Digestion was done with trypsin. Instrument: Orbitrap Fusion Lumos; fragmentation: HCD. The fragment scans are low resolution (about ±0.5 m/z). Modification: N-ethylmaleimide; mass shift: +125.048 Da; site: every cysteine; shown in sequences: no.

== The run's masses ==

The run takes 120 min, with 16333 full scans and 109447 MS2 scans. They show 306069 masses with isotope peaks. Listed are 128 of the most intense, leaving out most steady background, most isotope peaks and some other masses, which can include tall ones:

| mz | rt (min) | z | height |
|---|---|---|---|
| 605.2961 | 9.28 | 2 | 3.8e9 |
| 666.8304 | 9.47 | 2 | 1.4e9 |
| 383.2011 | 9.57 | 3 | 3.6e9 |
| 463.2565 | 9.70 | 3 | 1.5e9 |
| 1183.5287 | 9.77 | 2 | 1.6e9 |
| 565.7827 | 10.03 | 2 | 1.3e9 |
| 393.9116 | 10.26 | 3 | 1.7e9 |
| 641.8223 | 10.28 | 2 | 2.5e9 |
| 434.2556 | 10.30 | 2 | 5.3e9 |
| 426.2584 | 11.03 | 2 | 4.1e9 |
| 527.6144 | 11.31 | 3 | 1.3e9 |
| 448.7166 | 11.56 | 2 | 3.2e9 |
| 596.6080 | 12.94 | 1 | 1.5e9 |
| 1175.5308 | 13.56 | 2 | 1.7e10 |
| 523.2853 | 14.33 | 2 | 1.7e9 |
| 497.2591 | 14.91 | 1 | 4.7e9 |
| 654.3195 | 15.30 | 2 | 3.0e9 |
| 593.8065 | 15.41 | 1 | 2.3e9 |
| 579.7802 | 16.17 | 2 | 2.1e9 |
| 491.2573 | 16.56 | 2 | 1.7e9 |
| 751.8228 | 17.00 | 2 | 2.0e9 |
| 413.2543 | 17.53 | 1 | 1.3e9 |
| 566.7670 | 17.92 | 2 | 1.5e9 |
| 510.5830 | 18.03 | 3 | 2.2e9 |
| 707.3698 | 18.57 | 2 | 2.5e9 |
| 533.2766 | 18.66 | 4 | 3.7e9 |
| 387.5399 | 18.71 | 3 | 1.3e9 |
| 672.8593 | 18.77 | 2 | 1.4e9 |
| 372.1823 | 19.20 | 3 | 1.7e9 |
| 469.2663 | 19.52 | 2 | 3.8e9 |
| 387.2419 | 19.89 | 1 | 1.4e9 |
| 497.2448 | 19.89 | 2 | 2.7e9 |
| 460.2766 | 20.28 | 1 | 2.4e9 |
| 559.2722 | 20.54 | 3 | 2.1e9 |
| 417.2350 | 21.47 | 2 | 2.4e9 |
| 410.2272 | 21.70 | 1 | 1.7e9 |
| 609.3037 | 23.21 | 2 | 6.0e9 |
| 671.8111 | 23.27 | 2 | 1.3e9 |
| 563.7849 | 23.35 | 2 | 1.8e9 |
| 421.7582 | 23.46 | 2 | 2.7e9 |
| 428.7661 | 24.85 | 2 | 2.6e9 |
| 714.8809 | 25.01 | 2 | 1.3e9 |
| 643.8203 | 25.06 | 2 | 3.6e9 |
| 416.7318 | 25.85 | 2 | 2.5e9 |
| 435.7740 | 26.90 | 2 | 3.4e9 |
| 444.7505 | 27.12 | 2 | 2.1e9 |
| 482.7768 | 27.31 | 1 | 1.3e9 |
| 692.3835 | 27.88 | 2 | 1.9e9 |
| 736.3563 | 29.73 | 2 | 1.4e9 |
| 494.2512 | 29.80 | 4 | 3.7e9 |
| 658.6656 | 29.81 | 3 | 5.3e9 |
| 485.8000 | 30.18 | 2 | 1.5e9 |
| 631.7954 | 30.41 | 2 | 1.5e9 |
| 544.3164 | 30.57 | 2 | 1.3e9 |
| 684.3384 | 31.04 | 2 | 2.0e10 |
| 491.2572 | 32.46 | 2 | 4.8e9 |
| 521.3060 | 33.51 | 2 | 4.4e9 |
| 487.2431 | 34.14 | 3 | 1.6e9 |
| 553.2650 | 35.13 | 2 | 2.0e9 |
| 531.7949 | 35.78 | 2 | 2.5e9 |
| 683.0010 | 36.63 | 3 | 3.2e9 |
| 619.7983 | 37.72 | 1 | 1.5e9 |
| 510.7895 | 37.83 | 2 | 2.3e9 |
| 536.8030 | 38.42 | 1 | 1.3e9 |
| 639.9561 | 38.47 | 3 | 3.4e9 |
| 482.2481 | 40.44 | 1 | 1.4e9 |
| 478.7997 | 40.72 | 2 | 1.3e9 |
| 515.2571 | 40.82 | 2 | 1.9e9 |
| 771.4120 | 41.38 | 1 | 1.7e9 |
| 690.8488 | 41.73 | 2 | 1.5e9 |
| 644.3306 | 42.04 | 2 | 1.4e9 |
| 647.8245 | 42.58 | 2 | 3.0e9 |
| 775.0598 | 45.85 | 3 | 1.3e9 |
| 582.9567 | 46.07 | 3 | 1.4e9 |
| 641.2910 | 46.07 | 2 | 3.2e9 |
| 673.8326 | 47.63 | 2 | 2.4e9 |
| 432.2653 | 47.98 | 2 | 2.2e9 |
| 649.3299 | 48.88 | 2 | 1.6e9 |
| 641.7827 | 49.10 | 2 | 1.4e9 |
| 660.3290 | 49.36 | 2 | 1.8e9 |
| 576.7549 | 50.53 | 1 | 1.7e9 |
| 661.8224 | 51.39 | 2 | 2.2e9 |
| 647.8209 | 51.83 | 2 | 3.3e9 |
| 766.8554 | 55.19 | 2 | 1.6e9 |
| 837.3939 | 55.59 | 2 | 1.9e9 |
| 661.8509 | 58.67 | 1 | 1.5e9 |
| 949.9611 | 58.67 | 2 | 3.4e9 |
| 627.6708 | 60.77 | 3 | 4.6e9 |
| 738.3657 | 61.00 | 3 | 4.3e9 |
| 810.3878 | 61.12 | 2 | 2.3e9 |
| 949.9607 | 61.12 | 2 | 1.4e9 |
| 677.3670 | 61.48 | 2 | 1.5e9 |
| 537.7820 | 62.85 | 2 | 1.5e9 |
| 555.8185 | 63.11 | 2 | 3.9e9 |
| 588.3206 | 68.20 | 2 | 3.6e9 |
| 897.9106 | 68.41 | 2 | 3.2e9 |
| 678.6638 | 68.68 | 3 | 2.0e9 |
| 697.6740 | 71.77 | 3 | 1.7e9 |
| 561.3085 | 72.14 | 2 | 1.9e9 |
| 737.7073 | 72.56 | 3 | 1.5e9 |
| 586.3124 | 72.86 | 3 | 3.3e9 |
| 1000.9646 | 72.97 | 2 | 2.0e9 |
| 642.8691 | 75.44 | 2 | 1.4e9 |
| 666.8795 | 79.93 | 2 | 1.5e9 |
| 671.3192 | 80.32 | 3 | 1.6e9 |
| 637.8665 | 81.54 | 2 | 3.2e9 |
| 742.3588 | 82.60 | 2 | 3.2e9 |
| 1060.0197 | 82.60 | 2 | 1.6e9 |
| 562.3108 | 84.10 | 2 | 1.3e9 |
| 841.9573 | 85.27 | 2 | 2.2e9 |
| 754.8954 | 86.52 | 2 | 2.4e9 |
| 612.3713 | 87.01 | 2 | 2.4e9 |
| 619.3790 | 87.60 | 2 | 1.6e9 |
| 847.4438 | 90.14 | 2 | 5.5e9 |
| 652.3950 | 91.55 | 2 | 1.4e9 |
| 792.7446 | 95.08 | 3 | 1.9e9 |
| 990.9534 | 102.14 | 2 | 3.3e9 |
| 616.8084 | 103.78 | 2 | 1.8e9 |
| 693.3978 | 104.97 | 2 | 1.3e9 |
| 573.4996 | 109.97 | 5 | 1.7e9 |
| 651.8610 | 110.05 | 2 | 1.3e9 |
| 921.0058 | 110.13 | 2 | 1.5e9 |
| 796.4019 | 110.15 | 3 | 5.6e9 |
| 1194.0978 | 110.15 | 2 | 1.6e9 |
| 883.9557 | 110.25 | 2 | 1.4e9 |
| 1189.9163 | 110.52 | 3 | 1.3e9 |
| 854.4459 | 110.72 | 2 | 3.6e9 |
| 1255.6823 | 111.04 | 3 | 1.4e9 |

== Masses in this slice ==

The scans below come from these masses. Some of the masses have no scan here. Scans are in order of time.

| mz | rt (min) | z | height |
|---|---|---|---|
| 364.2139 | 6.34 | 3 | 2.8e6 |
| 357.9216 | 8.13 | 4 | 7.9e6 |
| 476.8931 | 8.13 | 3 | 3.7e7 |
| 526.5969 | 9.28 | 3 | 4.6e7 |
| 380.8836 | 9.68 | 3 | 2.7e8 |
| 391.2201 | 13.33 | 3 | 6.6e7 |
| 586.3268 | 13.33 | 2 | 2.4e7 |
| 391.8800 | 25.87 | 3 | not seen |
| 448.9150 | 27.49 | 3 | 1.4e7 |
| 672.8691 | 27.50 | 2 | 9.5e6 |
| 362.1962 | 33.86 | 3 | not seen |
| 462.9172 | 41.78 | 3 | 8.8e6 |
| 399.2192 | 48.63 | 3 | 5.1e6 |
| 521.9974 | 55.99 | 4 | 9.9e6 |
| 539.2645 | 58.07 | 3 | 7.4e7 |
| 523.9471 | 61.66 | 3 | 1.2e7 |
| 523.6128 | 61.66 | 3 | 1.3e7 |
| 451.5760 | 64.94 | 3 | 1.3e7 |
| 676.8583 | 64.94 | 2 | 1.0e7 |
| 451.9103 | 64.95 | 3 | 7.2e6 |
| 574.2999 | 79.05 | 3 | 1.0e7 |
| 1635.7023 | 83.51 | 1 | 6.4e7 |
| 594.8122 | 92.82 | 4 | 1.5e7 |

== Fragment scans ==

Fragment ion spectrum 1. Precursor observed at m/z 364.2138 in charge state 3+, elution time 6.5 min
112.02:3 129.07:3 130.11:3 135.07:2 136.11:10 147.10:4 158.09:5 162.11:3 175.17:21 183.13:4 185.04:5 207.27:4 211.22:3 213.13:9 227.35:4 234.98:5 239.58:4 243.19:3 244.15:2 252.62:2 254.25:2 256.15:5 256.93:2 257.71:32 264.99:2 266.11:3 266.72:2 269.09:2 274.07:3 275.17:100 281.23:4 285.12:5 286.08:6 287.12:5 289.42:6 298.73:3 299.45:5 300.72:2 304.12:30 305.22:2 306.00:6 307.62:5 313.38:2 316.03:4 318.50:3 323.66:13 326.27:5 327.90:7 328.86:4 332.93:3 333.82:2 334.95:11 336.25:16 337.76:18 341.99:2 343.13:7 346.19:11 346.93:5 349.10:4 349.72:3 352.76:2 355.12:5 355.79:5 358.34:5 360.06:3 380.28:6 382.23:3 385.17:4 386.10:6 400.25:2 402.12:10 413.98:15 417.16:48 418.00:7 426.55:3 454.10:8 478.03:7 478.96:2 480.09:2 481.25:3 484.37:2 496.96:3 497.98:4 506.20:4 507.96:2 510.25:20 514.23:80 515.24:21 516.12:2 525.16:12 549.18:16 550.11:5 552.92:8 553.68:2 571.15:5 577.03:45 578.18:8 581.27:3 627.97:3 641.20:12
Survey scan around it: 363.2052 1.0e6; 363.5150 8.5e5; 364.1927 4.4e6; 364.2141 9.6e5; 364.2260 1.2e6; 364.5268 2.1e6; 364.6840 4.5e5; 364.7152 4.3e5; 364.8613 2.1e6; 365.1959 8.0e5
Best hit: ALSKNPGYIK
ID confidence: near certain, 98%
Identified fragments:
147.10  y1
346.19  y6^2+
510.25  y9^2+
185.04  b2
514.23  b5
257.71  b5^2+
334.95  b7^2+
136.11  imm Y
515.24  b5 isotope

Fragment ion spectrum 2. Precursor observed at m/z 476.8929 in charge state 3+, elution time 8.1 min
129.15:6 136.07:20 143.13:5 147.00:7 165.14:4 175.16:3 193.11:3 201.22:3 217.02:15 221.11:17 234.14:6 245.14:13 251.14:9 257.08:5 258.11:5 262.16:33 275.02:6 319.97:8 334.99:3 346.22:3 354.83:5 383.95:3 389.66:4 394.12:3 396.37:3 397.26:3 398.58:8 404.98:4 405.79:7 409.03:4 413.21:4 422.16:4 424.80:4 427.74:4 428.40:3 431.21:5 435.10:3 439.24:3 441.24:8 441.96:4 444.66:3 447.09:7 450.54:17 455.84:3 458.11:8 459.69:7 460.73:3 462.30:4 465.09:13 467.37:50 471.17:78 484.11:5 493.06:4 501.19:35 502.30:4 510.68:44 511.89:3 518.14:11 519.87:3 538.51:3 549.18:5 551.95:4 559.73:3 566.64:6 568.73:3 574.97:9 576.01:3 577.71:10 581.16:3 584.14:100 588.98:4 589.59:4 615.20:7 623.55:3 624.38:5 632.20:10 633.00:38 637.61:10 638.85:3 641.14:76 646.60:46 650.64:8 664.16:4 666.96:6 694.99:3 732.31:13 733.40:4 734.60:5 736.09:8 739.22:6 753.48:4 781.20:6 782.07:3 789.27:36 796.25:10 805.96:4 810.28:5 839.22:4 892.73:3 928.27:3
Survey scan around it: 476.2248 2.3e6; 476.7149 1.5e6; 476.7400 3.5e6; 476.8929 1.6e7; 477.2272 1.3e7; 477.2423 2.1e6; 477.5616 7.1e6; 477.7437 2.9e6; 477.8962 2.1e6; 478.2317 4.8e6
Best hit: FNFSHGTHPEQK
ID confidence: near certain, 99%
Identified fragments:
147.00  y1
275.02  y2
501.19  y4
251.14  y4^2+
319.97  y5^2+
739.22  y6
796.25  y7
467.37  y8^2+
510.68  y9^2+
584.14  y10^2+
641.14  y11^2+
262.16  b2
409.03  b3
928.27  b8
465.09  b8^2+
577.71  b10^2+
632.20  y11-18^2+
245.14  b2-17
633.00  b5 or b11-18^2+
471.17  prec-18^3+
502.30  y4 isotope

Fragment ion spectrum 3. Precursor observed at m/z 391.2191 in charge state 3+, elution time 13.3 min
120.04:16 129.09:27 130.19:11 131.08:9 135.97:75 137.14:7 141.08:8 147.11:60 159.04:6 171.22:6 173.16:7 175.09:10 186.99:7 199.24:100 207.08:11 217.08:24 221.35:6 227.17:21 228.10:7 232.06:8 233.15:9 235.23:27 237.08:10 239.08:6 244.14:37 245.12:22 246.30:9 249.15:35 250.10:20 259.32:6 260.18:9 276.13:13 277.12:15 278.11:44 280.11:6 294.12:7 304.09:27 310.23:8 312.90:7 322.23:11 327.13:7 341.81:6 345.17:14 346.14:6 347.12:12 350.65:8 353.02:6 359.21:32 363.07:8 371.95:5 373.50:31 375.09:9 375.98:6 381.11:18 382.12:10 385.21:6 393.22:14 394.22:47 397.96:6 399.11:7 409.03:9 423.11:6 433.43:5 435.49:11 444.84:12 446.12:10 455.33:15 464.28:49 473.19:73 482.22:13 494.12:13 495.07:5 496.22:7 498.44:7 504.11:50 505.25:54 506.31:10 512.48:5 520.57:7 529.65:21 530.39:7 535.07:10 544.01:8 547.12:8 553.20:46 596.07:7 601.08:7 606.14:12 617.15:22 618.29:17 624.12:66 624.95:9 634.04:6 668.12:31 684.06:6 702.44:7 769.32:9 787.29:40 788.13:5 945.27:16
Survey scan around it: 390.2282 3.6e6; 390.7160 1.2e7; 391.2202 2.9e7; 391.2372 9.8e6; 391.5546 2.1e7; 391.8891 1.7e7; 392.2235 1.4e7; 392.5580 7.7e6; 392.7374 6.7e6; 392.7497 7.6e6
Best hit: LIGTYAAHTPK
ID confidence: near certain, 99%
Identified fragments:
147.11  y1
244.14  y2
345.17  y3
482.22  y4
553.20  y5
277.12  y5^2+
624.12  y6
312.90  y6^2+
787.29  y7
394.22  y7^2+
444.84  y8^2+
945.27  y9
473.19  y9^2+
529.65  y10^2+
227.17  b2
310.23  b6^2+
129.09  y1-18
327.13  y3-18
199.24  a2
135.97  imm Y
624.95  y6 isotope
788.13  y7 isotope

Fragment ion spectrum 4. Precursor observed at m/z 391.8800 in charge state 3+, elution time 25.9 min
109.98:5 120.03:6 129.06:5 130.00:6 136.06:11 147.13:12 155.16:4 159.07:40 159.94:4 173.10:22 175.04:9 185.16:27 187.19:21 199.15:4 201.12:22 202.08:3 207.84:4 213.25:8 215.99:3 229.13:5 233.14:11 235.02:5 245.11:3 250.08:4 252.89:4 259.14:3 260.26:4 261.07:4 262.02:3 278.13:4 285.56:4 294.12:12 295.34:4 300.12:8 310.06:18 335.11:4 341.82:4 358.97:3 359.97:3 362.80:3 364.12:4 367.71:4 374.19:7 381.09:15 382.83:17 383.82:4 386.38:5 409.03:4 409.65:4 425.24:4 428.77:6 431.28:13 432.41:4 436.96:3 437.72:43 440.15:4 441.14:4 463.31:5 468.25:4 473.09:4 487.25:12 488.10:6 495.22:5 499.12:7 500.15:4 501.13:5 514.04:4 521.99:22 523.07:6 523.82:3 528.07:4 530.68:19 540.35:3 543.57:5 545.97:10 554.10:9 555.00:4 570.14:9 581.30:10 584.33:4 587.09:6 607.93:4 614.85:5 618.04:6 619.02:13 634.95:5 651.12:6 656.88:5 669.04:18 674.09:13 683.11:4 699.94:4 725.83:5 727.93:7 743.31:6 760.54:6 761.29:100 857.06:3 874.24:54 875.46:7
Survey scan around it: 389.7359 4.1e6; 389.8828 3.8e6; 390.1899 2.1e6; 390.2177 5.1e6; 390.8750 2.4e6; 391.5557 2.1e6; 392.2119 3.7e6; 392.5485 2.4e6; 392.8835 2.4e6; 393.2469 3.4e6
Best hit: LSVLSQDHFK
ID confidence: near certain, 99%
Identified fragments:
147.13  y1
294.12  y2
431.28  y3
545.97  y4
674.09  y5
761.29  y6
381.09  y6^2+
874.24  y7
437.72  y7^2+
487.25  y8^2+
530.68  y9^2+
201.12  b2
300.12  b3
173.10  a2
109.98  imm H
120.03  imm F
432.41  y3 isotope

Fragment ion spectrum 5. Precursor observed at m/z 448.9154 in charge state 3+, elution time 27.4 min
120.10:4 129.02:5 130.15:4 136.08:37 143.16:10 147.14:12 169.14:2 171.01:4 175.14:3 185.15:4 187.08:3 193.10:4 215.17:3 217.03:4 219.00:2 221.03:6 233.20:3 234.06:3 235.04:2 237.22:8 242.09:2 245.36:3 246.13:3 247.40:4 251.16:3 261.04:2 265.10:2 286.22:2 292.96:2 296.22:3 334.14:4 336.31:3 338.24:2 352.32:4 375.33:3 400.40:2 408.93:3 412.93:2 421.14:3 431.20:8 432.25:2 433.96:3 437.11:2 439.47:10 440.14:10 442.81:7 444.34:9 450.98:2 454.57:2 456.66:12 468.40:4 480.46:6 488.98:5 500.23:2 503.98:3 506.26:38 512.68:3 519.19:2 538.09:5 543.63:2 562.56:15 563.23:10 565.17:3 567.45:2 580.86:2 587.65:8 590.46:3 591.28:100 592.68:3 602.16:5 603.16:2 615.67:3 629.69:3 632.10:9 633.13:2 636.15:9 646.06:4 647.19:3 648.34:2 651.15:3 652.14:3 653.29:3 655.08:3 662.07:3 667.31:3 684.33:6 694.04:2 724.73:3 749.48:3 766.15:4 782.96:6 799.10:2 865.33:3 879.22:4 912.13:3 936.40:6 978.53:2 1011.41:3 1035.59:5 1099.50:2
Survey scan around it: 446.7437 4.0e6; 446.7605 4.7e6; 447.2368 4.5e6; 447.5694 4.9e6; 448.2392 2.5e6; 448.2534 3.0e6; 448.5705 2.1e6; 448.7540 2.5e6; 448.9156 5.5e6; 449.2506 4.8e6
Best hit: YGIVSRPYYVK
ID confidence: near certain, 99%
Identified fragments:
147.14  y1
456.66  y7^2+
506.26  y8^2+
562.56  y9^2+
591.28  y10^2+
221.03  b2
334.14  b3
936.40  b8
1099.50  b9
193.10  a2
136.08  imm Y

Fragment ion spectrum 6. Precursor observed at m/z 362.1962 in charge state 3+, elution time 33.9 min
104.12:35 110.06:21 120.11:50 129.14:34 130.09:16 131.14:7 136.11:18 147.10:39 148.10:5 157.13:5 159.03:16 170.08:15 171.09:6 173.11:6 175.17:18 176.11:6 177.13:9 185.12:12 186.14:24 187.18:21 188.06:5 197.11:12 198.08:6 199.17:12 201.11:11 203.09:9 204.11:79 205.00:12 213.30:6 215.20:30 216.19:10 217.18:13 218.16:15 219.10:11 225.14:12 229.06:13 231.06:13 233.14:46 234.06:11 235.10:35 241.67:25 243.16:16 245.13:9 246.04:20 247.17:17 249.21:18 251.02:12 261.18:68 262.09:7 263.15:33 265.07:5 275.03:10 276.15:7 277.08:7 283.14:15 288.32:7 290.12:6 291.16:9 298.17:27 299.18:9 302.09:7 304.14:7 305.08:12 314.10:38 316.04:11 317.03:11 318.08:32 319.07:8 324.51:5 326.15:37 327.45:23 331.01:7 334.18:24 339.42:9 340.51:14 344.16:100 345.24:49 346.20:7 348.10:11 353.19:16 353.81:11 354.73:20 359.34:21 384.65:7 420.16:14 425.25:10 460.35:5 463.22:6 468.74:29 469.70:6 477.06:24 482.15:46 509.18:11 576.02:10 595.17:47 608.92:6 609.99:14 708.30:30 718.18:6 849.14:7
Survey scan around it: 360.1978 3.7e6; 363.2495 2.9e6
Best hit: MNMLLHGIR
ID confidence: near certain, 99%
Identified fragments:
175.17  y1
173.11  y3^2+
482.15  y4
241.67  y4^2+
595.17  y5
298.17  y5^2+
708.30  y6
354.73  y6^2+
420.16  y7^2+
477.06  y8^2+
246.04  b2
302.09  b5^2+
104.12  imm M
110.06  imm H

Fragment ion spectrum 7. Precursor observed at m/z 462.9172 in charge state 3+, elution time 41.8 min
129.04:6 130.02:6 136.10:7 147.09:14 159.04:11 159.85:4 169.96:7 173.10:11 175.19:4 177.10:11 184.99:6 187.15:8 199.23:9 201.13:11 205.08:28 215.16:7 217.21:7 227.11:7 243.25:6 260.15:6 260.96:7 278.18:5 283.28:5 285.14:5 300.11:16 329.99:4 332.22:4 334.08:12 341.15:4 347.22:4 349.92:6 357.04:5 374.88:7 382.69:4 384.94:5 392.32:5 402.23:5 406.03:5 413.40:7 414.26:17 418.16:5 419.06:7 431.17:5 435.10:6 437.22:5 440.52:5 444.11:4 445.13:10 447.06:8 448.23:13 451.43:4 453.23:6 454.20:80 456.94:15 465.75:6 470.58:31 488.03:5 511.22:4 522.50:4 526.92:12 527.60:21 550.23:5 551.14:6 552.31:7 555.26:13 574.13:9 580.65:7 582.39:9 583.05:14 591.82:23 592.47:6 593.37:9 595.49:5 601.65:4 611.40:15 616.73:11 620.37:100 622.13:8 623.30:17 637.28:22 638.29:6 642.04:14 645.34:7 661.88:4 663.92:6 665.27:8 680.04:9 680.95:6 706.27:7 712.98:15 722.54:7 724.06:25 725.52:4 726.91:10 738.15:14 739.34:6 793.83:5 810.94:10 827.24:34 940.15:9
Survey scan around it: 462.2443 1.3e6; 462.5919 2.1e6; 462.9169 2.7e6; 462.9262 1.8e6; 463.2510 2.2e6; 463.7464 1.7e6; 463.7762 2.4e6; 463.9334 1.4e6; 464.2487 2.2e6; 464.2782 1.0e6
Best hit: FGELLNASHASLK
ID confidence: near certain, 99%
Identified fragments:
147.09  y1
260.15  y2
347.22  y3
418.16  y4
555.26  y5
827.24  y8
414.26  y8^2+
470.58  y9^2+
527.60  y10^2+
591.82  y11^2+
620.37  y12^2+
205.08  b2
334.08  b3
129.04  y1-18
611.40  y12-18^2+
177.10  a2
456.94  prec-18^3+

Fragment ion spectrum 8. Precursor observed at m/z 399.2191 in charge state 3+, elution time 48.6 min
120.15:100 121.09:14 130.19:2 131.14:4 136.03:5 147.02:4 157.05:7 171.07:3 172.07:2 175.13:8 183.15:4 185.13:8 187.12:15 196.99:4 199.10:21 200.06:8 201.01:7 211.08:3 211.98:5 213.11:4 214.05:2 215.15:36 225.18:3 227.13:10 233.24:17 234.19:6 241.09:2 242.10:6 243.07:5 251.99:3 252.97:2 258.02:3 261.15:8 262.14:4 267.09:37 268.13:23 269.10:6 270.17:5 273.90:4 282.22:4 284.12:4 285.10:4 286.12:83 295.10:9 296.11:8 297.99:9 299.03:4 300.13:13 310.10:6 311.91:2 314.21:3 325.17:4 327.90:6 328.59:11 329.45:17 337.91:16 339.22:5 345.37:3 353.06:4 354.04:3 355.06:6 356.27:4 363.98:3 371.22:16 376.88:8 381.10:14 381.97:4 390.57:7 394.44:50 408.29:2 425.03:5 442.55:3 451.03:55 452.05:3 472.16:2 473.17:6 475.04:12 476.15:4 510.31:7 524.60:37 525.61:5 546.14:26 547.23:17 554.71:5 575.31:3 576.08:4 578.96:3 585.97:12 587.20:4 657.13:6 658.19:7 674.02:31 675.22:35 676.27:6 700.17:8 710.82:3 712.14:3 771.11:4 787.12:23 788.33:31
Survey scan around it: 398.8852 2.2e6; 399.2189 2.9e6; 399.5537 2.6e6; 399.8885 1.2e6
Best hit: FFILQAHYR via the M+1 peak
ID confidence: near certain, 99%
Identified fragments:
337.91  y2
475.04  y3
546.14  y4
674.02  y5
787.12  y6
394.44  y6^2+
451.03  y7^2+
524.60  y8^2+
267.09  a2
476.15  y3 isotope

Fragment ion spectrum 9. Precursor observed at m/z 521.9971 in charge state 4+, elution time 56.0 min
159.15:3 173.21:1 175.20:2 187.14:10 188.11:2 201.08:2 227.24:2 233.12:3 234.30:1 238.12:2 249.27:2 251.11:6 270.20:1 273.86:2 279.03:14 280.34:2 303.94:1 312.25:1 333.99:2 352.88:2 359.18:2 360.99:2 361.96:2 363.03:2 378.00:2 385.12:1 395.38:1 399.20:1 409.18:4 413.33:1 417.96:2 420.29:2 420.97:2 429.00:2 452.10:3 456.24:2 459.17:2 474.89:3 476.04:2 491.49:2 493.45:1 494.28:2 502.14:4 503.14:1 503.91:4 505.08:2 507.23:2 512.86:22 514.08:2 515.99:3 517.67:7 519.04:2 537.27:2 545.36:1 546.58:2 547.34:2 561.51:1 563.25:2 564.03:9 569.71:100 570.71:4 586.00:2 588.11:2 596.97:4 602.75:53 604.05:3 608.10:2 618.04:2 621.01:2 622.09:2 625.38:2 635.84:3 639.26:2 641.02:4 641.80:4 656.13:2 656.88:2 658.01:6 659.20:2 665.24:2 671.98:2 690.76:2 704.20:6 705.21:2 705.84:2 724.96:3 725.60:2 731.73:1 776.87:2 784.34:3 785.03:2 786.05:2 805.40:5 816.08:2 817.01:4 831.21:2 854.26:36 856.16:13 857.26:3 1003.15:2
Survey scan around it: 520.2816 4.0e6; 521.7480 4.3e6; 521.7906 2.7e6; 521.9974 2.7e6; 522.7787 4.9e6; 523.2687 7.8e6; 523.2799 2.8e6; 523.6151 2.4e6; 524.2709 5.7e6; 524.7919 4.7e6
Best hit: YDVPNDRLEMFTQYHR via the M+1 peak
ID confidence: near certain, 99%
Identified fragments:
854.26  y13^2+
569.71  y13^3+
602.75  y14^3+
279.03  b2
564.03  y13-17^3+ or y13-18^3+

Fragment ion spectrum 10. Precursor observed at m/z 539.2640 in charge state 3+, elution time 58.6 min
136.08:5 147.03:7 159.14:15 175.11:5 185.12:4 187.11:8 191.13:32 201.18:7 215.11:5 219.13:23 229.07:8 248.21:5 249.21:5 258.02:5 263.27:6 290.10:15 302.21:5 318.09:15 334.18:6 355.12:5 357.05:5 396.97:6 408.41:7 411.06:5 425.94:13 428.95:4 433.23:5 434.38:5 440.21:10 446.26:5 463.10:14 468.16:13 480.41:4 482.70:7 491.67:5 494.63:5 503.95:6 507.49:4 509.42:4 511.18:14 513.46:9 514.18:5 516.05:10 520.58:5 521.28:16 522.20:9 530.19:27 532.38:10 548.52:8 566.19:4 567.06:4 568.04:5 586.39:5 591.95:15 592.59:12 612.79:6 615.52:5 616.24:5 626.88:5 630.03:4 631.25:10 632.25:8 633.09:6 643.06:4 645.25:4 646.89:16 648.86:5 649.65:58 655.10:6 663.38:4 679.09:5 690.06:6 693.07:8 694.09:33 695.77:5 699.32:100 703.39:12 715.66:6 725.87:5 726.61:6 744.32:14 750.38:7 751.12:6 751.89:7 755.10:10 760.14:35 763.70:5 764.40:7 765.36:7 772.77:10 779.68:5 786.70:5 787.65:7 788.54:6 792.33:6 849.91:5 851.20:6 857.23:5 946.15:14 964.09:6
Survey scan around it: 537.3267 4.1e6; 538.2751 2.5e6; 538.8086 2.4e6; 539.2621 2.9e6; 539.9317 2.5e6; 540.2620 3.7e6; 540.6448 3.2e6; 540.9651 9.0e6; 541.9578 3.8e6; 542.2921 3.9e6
Best hit: AFVDSCLQLHETK
ID confidence: near certain, 99%
Identified fragments:
147.03  y1
248.21  y2
514.18  y4
592.59  y9^2+
649.65  y10^2+
699.32  y11^2+
772.77  y12^2+
219.13  b2
318.09  b3
433.23  b4
425.94  y7-18^2+
191.13  a2
290.10  a3

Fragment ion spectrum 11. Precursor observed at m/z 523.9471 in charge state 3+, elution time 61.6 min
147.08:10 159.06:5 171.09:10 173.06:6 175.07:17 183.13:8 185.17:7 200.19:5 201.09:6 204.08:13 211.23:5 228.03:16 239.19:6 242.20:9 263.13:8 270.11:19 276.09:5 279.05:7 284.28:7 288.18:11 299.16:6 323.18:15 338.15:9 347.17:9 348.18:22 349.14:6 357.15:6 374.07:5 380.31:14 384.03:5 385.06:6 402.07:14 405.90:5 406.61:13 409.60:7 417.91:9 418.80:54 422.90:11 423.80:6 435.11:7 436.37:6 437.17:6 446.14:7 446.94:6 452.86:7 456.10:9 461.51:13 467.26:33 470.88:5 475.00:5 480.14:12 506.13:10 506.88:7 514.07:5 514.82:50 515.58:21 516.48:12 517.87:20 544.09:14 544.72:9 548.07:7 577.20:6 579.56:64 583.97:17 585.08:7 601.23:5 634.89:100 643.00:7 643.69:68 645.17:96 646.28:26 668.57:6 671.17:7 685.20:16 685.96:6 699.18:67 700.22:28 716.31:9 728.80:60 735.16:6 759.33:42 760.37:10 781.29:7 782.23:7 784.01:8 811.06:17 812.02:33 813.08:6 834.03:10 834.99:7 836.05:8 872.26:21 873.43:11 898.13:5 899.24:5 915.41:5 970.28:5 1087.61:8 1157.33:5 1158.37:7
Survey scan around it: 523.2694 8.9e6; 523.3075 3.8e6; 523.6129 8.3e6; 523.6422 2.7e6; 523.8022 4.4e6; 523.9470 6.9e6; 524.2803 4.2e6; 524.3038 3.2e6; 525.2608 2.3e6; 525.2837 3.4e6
Best hit: LGIQAFQPHMIEGK via the M+1 peak
ID confidence: toss-up, 50%
Other contenders: LGIQAFQ[Deamidated]PHMIEGK - toss-up, 40%; LGIQ[Deamidated]AFQPHMIEGK - long shot, 10%
Deamidation and a 13C precursor both add about 1 Da.
Identified fragments for the leading candidate:
147.08  y1
204.08  y2
446.14  y4
577.20  y5
406.61  y7^2+
544.09  y9^2+
579.56  y10^2+
643.69  y11^2+
467.26  y12^3+
728.80  y13^2+
171.09  b2
284.28  b3
517.87  prec-18^3+

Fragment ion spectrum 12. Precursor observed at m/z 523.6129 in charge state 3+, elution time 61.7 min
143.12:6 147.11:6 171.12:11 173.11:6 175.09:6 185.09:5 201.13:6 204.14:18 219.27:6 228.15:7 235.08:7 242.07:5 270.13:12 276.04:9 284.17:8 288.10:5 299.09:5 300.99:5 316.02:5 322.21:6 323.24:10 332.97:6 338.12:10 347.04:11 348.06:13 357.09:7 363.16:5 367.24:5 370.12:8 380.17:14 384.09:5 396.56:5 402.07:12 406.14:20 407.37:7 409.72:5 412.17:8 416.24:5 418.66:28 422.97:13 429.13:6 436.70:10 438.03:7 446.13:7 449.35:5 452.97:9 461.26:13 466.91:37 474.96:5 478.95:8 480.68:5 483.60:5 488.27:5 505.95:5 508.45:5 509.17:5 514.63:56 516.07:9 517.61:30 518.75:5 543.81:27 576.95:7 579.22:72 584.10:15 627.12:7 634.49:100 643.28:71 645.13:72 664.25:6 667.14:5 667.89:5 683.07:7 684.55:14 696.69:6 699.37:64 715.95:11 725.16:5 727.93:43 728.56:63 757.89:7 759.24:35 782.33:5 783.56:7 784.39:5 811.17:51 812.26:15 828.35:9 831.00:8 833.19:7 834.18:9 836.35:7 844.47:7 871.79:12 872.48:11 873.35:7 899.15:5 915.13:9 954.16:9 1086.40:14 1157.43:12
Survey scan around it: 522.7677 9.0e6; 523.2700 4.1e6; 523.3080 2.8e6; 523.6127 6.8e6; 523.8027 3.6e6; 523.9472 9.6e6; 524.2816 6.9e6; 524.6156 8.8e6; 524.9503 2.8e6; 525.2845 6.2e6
Best hit: LGIQAFQPHMIEGK
ID confidence: near certain, 99%
Identified fragments:
147.11  y1
204.14  y2
332.97  y3
446.13  y4
811.17  y7
406.14  y7^2+
1086.40  y9
543.81  y9^2+
1157.43  y10
579.22  y10^2+
643.28  y11^2+
466.91  y12^3+
728.56  y13^2+
171.12  b2
284.17  b3
412.17  b4
380.17  b7^2+
517.61  prec-18^3+
812.26  y7 isotope

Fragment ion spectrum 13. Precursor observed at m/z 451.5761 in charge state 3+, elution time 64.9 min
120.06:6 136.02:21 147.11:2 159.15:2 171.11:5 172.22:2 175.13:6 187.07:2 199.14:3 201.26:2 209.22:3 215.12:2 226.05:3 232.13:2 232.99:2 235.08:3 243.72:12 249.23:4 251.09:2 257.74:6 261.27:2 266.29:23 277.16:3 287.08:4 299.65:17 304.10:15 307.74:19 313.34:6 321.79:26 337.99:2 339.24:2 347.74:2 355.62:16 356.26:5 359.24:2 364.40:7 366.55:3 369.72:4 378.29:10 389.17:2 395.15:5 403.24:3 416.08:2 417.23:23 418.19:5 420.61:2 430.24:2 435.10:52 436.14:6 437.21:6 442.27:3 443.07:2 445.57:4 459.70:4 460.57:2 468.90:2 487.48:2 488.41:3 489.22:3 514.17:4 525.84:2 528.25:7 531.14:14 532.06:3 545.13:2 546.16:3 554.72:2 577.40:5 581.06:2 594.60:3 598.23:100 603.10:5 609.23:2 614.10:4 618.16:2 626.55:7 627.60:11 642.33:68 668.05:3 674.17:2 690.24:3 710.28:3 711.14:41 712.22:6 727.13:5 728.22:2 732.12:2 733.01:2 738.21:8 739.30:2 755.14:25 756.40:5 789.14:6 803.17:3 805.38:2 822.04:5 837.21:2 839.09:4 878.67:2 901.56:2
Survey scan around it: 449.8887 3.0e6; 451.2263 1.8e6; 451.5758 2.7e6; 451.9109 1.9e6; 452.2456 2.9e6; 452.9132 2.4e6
Best hit: FRLPQLYMER
ID confidence: near certain, 99%
Identified fragments:
175.13  y1
435.10  y3
598.23  y4
299.65  y4^2+
711.14  y5
356.26  y5^2+
417.23  b3
514.17  b4
642.33  b5
321.79  b5^2+
378.29  b6^2+
304.10  y2 or b2
136.02  imm Y
436.14  y3 isotope
712.22  y5 isotope

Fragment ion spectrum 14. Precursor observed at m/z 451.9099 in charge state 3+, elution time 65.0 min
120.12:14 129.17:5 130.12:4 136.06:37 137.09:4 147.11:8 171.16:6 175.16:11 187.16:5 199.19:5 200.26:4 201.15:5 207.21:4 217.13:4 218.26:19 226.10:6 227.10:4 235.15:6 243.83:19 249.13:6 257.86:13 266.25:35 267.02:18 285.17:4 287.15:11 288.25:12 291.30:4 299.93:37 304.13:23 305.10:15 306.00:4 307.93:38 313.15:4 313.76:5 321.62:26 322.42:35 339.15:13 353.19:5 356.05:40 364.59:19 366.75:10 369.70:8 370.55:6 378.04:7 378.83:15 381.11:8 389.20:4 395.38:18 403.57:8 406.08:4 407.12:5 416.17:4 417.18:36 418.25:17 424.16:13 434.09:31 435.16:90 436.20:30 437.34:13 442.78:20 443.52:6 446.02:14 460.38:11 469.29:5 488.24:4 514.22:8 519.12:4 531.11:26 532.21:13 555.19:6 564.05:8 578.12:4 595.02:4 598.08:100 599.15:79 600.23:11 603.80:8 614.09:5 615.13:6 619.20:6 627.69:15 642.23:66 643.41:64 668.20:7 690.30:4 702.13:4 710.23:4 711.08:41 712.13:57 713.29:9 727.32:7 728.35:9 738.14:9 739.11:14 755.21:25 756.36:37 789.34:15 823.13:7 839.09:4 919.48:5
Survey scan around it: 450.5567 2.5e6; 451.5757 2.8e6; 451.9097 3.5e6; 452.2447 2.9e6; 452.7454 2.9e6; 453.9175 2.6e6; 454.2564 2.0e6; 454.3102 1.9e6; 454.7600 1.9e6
Best hit: FRLPQLYMER via the M+1 peak
ID confidence: near certain, 98%
Identified fragments:
175.16  y1
435.16  y3
218.26  y3^2+
598.08  y4
711.08  y5
356.05  y5^2+
417.18  b3
514.22  b4
257.86  b4^2+
642.23  b5
321.62  b5^2+
755.21  b6
389.20  a3
287.15  b2-17 or y2-17
304.13  y2 or b2
136.06  imm Y
436.20  y3 isotope

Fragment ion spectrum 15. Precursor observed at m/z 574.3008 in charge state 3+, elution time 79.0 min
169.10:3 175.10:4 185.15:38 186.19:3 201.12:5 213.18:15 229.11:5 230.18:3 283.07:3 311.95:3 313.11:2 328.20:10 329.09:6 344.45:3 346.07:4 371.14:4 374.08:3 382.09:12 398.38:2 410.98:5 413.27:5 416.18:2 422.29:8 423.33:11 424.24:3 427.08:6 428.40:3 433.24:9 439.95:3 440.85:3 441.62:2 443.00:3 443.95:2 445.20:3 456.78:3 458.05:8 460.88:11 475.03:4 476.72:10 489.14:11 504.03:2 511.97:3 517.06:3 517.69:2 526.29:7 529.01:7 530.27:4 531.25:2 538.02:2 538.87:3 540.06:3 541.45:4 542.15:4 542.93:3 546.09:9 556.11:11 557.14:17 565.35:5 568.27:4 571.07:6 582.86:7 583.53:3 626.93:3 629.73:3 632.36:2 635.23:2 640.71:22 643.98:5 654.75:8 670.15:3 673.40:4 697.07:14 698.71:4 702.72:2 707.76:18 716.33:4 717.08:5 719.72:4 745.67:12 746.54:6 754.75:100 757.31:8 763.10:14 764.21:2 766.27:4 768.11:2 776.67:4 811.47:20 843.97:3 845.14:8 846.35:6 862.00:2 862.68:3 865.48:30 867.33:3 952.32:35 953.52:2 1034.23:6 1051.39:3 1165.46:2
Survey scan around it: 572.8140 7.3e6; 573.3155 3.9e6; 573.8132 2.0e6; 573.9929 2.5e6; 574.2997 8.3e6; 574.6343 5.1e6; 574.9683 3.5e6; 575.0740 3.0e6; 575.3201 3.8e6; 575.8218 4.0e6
Best hit: VIDLDNVSPLLDHDR
ID confidence: near certain, 99%
Identified fragments:
175.10  y1
542.15  y4
865.48  y7
433.24  y7^2+
952.32  y8
476.72  y8^2+
526.29  y9^2+
640.71  y11^2+
754.75  y13^2+
811.47  y14^2+
213.18  b2
328.20  b3
423.33  b4-18
185.15  a2
424.24  b4-18 isotope

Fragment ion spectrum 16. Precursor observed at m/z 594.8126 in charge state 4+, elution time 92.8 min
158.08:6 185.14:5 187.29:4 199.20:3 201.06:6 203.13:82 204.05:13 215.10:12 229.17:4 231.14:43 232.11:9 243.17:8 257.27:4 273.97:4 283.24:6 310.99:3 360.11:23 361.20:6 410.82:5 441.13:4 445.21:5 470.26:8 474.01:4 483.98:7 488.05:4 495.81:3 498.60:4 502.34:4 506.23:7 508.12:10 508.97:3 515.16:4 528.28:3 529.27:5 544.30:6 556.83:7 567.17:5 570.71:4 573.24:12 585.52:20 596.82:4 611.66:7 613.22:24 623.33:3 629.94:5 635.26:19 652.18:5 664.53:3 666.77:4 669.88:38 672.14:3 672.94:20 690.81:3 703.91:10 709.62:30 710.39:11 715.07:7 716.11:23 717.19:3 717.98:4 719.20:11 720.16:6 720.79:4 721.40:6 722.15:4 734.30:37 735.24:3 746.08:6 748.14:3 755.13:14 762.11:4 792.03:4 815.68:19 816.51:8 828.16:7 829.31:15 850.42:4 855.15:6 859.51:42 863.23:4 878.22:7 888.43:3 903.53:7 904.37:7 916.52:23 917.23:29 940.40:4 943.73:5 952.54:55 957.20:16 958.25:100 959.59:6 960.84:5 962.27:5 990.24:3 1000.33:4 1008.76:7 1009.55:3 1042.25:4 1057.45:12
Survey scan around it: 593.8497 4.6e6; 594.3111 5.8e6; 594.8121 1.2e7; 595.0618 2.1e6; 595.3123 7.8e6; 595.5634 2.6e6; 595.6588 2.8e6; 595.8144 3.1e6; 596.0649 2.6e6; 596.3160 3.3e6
Best hit: MVELADSYELITRPLHPYTK
ID confidence: near certain, 98%
Identified fragments:
508.12  y4
613.22  y10^2+
669.88  y11^2+
734.30  y12^2+
859.51  y14^2+
917.23  y15^2+
952.54  y16^2+
716.11  y18^3+
231.14  b2
360.11  b3
544.30  b5
203.13  a2
361.20  b3 isotope
508.97  y4 isotope

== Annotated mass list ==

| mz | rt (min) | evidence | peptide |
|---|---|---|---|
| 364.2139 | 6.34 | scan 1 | ALSKNPGYIK |
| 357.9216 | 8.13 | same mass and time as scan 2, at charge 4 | FNFSHGTHPEQK |
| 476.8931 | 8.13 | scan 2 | FNFSHGTHPEQK |
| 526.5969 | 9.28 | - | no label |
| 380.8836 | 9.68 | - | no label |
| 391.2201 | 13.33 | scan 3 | LIGTYAAHTPK |
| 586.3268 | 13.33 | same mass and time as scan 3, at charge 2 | LIGTYAAHTPK |
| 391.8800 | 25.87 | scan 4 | LSVLSQDHFK |
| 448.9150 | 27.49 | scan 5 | YGIVSRPYYVK |
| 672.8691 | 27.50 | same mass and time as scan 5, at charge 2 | YGIVSRPYYVK |
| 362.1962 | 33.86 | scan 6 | MNMLLHGIR |
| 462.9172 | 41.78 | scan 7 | FGELLNASHASLK |
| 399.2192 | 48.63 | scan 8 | FFILQAHYR via the M+1 peak |
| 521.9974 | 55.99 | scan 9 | YDVPNDRLEMFTQYHR via the M+1 peak |
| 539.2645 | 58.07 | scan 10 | AFVDSCLQLHETK |
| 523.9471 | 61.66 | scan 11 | LGIQAFQPHMIEGK via the M+1 peak (uncertain) |
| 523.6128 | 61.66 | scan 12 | LGIQAFQPHMIEGK |
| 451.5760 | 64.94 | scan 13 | FRLPQLYMER |
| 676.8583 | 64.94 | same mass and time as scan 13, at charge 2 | FRLPQLYMER |
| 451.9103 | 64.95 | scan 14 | FRLPQLYMER via the M+1 peak |
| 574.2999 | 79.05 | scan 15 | VIDLDNVSPLLDHDR |
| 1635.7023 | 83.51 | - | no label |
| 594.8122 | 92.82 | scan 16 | MVELADSYELITRPLHPYTK |